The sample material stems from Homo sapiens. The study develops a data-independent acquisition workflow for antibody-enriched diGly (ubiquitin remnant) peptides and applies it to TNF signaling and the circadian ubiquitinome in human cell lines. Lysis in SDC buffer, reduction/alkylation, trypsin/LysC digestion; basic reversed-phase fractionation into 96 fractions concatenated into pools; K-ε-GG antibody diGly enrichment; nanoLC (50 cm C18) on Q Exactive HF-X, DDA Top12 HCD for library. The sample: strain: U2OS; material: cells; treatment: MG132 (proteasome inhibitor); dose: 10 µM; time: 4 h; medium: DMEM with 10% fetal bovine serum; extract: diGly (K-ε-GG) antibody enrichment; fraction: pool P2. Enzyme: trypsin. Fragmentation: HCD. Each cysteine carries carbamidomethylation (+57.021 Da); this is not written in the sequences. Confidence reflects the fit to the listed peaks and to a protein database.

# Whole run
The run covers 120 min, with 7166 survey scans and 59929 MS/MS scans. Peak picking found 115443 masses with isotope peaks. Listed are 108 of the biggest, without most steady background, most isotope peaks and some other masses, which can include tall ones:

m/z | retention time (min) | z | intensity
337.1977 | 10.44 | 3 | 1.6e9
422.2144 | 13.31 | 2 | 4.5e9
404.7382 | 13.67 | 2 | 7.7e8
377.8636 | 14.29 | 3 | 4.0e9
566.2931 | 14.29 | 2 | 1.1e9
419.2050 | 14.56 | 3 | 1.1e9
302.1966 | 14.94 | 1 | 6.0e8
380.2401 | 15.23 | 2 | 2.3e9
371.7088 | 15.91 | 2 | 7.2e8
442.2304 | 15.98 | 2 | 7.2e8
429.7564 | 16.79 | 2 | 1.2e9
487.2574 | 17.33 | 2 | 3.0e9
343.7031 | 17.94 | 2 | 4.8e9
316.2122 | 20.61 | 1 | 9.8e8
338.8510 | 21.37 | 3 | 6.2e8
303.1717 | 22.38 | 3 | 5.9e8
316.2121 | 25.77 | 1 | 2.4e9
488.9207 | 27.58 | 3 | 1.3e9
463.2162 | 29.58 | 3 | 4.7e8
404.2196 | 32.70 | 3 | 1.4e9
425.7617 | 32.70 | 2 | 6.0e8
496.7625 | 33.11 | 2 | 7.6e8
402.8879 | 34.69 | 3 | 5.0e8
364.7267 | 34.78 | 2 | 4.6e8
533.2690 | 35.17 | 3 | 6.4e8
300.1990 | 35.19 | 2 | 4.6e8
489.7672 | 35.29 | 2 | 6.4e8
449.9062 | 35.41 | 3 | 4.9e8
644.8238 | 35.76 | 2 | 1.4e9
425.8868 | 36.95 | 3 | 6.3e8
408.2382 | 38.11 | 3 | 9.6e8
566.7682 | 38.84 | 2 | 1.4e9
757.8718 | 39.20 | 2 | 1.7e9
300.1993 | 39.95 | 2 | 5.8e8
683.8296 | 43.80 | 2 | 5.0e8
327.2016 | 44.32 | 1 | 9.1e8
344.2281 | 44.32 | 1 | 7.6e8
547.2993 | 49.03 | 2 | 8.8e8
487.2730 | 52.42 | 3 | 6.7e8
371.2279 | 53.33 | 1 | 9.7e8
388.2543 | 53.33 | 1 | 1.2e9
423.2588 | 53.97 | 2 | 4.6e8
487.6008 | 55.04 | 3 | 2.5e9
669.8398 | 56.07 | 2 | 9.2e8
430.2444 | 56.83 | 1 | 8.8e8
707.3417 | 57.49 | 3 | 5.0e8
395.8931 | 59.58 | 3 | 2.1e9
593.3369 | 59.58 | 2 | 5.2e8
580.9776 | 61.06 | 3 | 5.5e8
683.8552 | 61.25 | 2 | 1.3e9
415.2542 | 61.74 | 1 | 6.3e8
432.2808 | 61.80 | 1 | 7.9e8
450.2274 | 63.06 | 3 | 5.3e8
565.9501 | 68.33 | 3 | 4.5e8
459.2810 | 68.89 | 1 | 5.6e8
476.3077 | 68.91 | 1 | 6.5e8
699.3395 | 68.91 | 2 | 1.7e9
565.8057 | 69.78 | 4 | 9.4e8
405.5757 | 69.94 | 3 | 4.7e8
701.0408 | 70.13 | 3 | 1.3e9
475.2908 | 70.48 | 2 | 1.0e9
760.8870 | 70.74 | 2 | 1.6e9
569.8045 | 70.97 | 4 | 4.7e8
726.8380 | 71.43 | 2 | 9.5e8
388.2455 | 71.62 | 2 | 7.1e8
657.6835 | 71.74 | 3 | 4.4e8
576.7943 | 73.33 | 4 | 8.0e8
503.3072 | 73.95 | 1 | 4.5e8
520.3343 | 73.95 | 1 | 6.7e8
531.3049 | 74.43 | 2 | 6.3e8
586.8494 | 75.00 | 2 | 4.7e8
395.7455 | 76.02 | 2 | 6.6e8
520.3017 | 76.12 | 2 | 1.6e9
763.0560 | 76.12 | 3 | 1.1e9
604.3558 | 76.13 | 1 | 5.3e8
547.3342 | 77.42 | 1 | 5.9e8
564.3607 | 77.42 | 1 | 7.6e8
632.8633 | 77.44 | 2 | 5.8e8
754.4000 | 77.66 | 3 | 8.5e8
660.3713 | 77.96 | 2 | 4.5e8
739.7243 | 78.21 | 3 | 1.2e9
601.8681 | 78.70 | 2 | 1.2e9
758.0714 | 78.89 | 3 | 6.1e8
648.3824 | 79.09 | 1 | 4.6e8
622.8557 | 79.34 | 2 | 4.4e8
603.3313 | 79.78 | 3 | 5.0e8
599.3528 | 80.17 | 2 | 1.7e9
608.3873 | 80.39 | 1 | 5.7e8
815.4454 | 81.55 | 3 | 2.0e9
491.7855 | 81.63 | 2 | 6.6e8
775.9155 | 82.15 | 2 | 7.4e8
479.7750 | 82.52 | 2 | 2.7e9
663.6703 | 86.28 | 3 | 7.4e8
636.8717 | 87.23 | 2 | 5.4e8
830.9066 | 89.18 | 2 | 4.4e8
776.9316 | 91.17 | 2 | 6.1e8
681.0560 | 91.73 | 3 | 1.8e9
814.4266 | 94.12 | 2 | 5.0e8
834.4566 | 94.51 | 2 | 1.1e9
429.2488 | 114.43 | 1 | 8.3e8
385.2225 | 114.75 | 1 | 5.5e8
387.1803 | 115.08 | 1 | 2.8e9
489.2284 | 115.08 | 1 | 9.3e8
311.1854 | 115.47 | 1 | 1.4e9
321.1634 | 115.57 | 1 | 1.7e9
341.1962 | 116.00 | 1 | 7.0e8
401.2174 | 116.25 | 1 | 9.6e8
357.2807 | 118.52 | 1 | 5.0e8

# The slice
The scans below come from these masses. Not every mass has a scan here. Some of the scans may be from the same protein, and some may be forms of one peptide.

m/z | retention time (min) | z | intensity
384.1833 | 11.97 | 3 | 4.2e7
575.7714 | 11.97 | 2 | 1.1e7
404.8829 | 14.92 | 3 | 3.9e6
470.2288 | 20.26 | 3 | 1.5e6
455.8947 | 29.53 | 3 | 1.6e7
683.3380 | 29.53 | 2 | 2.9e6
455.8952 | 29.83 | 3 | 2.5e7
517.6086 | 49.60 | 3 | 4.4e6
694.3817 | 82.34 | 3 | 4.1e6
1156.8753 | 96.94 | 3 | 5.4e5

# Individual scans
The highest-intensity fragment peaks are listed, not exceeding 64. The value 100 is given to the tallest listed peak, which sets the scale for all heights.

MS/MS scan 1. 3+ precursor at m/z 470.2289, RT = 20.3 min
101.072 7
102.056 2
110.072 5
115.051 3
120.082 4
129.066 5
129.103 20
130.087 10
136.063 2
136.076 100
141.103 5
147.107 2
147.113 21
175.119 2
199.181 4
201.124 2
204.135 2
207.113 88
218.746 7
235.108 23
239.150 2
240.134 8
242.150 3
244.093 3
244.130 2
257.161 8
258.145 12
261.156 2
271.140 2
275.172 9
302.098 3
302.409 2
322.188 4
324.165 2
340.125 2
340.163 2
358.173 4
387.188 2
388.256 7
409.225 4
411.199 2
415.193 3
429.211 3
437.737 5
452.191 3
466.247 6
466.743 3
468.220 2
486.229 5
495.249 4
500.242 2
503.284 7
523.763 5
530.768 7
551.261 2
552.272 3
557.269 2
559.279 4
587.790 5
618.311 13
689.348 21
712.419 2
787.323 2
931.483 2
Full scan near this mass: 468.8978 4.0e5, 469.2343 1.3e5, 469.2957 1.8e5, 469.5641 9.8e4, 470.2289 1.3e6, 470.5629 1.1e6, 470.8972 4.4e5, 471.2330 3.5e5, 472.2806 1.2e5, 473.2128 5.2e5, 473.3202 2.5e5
Proposed peptide: AYAGDK[GG]ADDIQK (very high, 99%)
Fragment matches: imm. Q at 101.07, internal AG at 129.07, y1-H2O at 129.10, y1-NH3 at 130.09, imm. Y at 136.08, y1 at 147.11, a2 at 207.11, b2 at 235.11, internal IQ at 242.15, internal AGD at 244.09, y2-H2O at 257.16, y2-NH3 at 258.15, y2 at 275.17, internal ADD at 302.10, internal DK[GG] at 358.17, y3 at 388.26, internal GDK[GG] at 415.19, internal DK[GG]A at 429.21, y7++ at 466.25, internal AGDK[GG] at 486.23, y4 at 503.28, y8++ at 523.76, y9++ at 552.27, y10++ at 587.79, y5 at 618.31, y6 at 689.35, y7 at 931.48

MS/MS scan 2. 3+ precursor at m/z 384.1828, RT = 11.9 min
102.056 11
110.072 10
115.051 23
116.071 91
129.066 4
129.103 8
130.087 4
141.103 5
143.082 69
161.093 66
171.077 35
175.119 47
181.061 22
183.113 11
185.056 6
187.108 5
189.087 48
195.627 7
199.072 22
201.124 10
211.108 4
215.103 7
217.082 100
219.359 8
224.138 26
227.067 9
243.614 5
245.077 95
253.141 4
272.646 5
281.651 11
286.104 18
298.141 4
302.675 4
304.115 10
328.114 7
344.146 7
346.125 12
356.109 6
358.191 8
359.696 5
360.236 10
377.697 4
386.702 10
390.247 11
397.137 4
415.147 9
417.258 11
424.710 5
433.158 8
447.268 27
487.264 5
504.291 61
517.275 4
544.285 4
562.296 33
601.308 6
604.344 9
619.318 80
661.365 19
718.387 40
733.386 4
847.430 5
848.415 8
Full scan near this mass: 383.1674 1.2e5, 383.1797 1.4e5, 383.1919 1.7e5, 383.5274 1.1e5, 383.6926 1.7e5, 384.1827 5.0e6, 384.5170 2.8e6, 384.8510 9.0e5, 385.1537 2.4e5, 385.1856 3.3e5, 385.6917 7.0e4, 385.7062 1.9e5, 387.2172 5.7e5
Proposed peptide: STDEVDSK[GG]R (very high, 99%)
Fragment matches: imm. E at 102.06, a2 at 161.09, b2-H2O at 171.08, y1 at 175.12, b2 at 189.09, b3-H2O at 286.10, b3 at 304.12, internal TDE-H2O at 328.11, internal DEV at 344.15, internal TDE at 346.13, y5++ at 359.70, b4-H2O at 415.15, y2 at 417.26, b4 at 433.16, y3-NH3 at 487.26, y3 at 504.29, y4-H2O at 601.31, y4 at 619.32, y5 at 718.39, y6 at 847.43

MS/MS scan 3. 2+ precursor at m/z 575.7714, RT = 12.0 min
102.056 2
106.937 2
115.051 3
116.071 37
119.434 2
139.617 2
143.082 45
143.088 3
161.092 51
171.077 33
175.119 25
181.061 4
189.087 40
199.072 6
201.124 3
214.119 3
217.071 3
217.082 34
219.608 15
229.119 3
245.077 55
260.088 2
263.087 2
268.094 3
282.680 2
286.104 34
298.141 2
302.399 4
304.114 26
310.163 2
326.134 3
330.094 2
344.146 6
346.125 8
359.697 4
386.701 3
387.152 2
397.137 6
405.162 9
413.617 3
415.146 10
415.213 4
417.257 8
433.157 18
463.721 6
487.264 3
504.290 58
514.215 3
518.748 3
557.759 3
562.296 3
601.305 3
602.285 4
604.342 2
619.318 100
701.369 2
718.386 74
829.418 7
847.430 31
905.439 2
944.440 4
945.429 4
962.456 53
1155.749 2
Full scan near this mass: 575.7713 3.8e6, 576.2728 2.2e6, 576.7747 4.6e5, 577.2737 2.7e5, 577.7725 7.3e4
Same neutral mass as scan 2, in a different charge state and at about the same time. Shared peaks include that scan's b4, y1, y2, y3, y4, y5, y5++ and y6.
Proposed peptide: STDEVDSK[GG]R (very high, 99%)
Fragment matches: imm. E at 102.06, a2 at 161.09, b2-H2O at 171.08, y1 at 175.12, b2 at 189.09, internal TD-H2O at 199.07, internal EV-CO at 201.12, internal TD at 217.08, internal EV at 229.12, internal DE at 245.08, b3-H2O at 286.10, b3 at 304.11, y4++ at 310.16, internal DEV-H2O at 326.13, internal DEV at 344.15, internal TDE at 346.13, y5++ at 359.70, a4 at 405.16, b4-H2O at 415.15, y6-H2O++ at 415.21, y2 at 417.26, b4 at 433.16, y3-NH3 at 487.26, y3 at 504.29, b5-H2O at 514.22, y4-H2O at 601.31, y4-NH3 at 602.29, y4 at 619.32, y5 at 718.39, y6-H2O at 829.42, y6 at 847.43, y7-H2O at 944.44, y7-NH3 at 945.43, y7 at 962.46

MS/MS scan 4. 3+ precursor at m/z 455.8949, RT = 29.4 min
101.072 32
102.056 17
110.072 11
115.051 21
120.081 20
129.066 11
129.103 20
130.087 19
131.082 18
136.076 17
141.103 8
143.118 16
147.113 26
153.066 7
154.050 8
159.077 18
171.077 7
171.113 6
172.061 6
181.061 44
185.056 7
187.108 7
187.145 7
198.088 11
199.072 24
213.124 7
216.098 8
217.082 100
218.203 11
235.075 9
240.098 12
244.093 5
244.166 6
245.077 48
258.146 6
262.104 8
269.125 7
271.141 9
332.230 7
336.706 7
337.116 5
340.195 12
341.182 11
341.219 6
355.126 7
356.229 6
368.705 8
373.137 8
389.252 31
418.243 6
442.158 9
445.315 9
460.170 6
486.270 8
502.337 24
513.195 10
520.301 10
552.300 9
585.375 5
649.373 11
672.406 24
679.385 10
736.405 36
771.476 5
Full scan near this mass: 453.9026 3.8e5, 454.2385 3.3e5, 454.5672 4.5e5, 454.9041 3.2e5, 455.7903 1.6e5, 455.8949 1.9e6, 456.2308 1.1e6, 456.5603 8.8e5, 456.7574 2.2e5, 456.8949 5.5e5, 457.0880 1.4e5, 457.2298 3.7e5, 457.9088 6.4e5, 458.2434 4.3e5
Proposed peptide: DEQSAVSM[Oxidation]LK[GG]K (very high, 99%)
Fragment matches: imm. Q at 101.07, imm. E at 102.06, y1-H2O at 129.10, y1-NH3 at 130.09, y1 at 147.11, a2 at 217.08, b2 at 245.08, internal SAV at 258.15, y5-CH4SO++ at 336.71, b3-H2O at 355.13, y5++ at 368.71, b3 at 373.14, y2 at 389.25, y6++ at 418.24, b4-H2O at 442.16, b4 at 460.17, y3 at 502.34, b5-H2O at 513.20, y9-H2O++ at 552.30, y4-CH4SO at 585.38, y4 at 649.37, y5-CH4SO at 672.41, y5 at 736.41, y6-CH4SO at 771.48

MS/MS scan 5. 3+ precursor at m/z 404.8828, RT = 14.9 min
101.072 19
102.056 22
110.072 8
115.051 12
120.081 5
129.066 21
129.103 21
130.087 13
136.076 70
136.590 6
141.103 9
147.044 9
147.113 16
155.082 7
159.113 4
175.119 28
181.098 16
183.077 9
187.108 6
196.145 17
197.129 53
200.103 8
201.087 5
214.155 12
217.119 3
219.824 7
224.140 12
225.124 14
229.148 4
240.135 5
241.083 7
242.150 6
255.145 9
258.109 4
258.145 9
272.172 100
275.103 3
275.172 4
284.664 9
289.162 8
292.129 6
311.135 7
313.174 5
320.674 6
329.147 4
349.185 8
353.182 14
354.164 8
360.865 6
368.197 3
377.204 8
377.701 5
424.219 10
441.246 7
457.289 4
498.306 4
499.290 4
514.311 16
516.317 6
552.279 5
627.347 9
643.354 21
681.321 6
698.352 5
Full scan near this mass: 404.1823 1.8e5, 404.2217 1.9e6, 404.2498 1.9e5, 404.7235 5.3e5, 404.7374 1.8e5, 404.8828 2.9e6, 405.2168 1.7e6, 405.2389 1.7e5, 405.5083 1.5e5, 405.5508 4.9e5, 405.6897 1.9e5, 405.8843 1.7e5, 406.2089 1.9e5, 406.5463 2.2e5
Proposed peptide: QIEAQEK[GG]PR (very high, 99%)
Fragment matches: a1 at 101.07, imm. E at 102.06, y2++ at 136.59, y1 at 175.12, a2 at 214.16, b2-H2O at 224.14, b2-NH3 at 225.12, b2 at 242.15, y2-NH3 at 255.15, y2 at 272.17, internal EAQ-H2O at 311.14, y4-H2O++ at 313.17, internal EAQ at 329.15, b3-H2O at 353.18, b3-NH3 at 354.16, y5-H2O++ at 377.20, y5-NH3++ at 377.70, b4-H2O at 424.22, y3 at 514.31, b5-H2O at 552.28, y4 at 643.35, b6-H2O at 681.32

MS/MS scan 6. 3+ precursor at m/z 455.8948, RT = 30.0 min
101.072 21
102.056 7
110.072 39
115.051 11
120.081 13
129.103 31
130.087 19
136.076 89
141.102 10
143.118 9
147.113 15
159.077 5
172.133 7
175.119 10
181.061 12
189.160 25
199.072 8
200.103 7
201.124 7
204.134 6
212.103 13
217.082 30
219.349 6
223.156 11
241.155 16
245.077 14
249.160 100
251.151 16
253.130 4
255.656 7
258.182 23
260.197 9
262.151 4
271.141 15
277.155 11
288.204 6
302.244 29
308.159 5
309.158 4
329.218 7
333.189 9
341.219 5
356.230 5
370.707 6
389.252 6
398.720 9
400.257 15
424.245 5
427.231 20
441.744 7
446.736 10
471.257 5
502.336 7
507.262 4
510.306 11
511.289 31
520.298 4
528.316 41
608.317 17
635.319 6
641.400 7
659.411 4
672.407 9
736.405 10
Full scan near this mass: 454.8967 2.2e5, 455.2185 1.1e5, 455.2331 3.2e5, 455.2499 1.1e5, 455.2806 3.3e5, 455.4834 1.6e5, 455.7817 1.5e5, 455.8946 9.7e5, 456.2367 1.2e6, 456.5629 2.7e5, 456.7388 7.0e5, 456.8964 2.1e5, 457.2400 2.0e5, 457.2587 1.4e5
The same precursor as scan 4. Recurring here: scan 4's b2, y1, y2, y3 and y5.
Proposed peptide: DEQSAVSM[Oxidation]LK[GG]K (high, 90%)
Fragment matches: imm. Q at 101.07, imm. E at 102.06, y1-H2O at 129.10, y1-NH3 at 130.09, y1 at 147.11, a2 at 217.08, b2 at 245.08, y2 at 389.25, y3 at 502.34, y5-CH4SO at 672.41, y5 at 736.41

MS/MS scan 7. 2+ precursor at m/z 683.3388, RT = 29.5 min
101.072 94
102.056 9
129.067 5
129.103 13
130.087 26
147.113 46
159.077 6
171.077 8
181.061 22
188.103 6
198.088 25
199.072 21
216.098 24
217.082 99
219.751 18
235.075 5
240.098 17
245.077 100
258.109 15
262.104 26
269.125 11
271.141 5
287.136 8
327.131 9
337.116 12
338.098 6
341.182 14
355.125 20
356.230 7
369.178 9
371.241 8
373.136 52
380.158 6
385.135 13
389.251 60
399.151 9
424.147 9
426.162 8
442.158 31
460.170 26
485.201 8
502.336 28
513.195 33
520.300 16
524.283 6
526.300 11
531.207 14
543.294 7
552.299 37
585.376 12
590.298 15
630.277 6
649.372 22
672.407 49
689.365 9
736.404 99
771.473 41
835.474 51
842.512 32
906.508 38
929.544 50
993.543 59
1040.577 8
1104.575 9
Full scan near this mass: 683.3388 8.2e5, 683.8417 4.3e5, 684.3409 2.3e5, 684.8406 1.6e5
Same neutral mass as scan 4, at another charge and at about the same time. Shared peaks include that scan's b2, b3, b4, y1, y2, y3, y4 and y5.
Proposed peptide: DEQSAVSM[Oxidation]LK[GG]K (very high, 99%)
Fragment matches: imm. Q at 101.07, imm. E at 102.06, y1-H2O at 129.10, y1-NH3 at 130.09, y1 at 147.11, internal SA at 159.08, internal QS-CO at 188.10, internal QS-H2O at 198.09, internal QS at 216.10, a2 at 217.08, internal SM[Oxidation] at 235.08, internal EQ-H2O at 240.10, b2 at 245.08, internal EQ at 258.11, internal QSA-H2O at 269.13, internal QSA at 287.14, b3-H2O at 355.13, internal LK[GG] at 356.23, y2-H2O at 371.24, b3 at 373.14, y2 at 389.25, b4-H2O at 442.16, b4 at 460.17, y3 at 502.34, b5-H2O at 513.20, b5 at 531.21, y9-H2O++ at 552.30, y4-CH4SO at 585.38, internal SM[Oxidation]LK[GG] at 590.30, b6 at 630.28, y4 at 649.37, y5-CH4SO at 672.41, y5 at 736.40, y6-CH4SO at 771.47, y6 at 835.47, y7-CH4SO at 842.51, y7 at 906.51, y8-CH4SO at 929.54, y8 at 993.54, y9-NH3 at 1104.58

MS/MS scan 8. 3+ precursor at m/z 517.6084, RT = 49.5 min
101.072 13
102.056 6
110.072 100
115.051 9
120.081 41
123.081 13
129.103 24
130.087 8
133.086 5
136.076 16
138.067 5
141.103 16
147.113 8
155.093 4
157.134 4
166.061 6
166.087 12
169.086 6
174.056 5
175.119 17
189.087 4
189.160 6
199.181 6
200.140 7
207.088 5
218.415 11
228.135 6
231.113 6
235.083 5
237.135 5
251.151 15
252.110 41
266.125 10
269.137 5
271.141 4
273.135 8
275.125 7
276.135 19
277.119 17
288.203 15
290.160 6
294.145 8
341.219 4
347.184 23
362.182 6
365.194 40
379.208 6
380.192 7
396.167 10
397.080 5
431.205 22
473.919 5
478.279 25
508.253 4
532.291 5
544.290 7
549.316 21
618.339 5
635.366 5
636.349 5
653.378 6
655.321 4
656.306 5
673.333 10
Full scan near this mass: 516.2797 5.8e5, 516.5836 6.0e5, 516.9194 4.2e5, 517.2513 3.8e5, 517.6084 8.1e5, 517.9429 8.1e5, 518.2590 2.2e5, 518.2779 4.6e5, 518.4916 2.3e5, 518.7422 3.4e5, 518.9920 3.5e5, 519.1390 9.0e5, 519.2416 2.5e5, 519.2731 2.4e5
Proposed peptide: HNLLASK[GG]EIHQF (very high, 99%)
Fragment matches: imm. Q at 101.07, imm. E at 102.06, imm. H at 110.07, imm. F at 120.08, y1 at 166.09, internal NL-CO at 200.14, internal NL at 228.14, b2-NH3 at 235.08, internal IH at 251.15, b2 at 252.11, internal HQ at 266.13, y2-H2O at 276.14, y2-NH3 at 277.12, y2 at 294.15, internal NLL at 341.22, b3-H2O at 347.18, internal EIH-H2O at 362.18, b3 at 365.19, internal IHQ at 379.21, internal EIH at 380.19, y3 at 431.21, b4 at 478.28, internal EIHQ at 508.25, b5-NH3 at 532.29, y4 at 544.29, b5 at 549.32, b6-H2O at 618.34, b6 at 636.35, y5-H2O at 655.32, y5-NH3 at 656.31, y5 at 673.33

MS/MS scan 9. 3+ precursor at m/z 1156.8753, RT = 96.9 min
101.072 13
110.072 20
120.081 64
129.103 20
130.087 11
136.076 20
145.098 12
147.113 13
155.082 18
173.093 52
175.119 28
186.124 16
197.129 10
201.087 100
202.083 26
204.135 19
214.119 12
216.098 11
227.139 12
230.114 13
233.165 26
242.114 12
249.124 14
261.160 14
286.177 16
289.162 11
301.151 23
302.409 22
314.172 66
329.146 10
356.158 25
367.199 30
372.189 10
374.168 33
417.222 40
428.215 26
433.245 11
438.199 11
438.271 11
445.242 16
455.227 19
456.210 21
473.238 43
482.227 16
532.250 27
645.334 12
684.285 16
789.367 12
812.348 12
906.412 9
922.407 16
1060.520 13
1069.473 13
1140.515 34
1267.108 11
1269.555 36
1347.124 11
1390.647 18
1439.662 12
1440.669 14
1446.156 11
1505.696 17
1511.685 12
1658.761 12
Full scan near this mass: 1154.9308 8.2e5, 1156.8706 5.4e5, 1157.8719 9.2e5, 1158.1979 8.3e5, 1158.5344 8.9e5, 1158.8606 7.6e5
Proposed peptide: AELFTQSCADLDK[GG]WLHGLESQIQSDDYGK (high, 90%)
Fragment matches: imm. Q at 101.07, imm. H at 110.07, imm. F at 120.08, y1-H2O at 129.10, y1-NH3 at 130.09, imm. Y at 136.08, y1 at 147.11, a2 at 173.09, y2-H2O at 186.12, b2 at 201.09, y2 at 204.14, internal QS at 216.10, internal TQ at 230.11, internal LF-CO at 233.17, internal FT at 249.12, internal LF at 261.16, a3 at 286.18, b3 at 314.17, y3 at 367.20, y4 at 482.23, y6 at 684.29, y7 at 812.35, y10 at 1140.52, y11 at 1269.56, y13 at 1439.66, y13 isotope at 1440.67

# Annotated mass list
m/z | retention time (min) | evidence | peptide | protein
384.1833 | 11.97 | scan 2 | STDEVDSK[GG]R | SPTBN1
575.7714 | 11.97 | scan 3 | STDEVDSK[GG]R | SPTBN1
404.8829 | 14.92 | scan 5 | QIEAQEK[GG]PR | SPTBN1
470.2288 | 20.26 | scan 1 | AYAGDK[GG]ADDIQK | SPTBN1
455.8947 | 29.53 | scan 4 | DEQSAVSM[Oxidation]LK[GG]K | SPTBN1
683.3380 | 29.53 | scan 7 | DEQSAVSM[Oxidation]LK[GG]K | SPTBN1
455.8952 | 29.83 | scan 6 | DEQSAVSM[Oxidation]LK[GG]K | SPTBN1
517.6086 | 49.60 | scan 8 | HNLLASK[GG]EIHQF | SPTBN1
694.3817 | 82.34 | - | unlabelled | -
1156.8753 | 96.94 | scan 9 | AELFTQSCADLDK[GG]WLHGLESQIQSDDYGK | SPTBN1

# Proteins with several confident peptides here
- Scans 1, 2, 3, 4, 5, 6, 7, 8 and 9: 6 peptides of Spectrin beta chain, non-erythrocytic 1 (SPTBN1, Q01082). These scans cover residues 1382-1410, 1452-1460, 1479-1490, 1623-1633, 1873-1884 and 1933-1941 of its 2364 residues.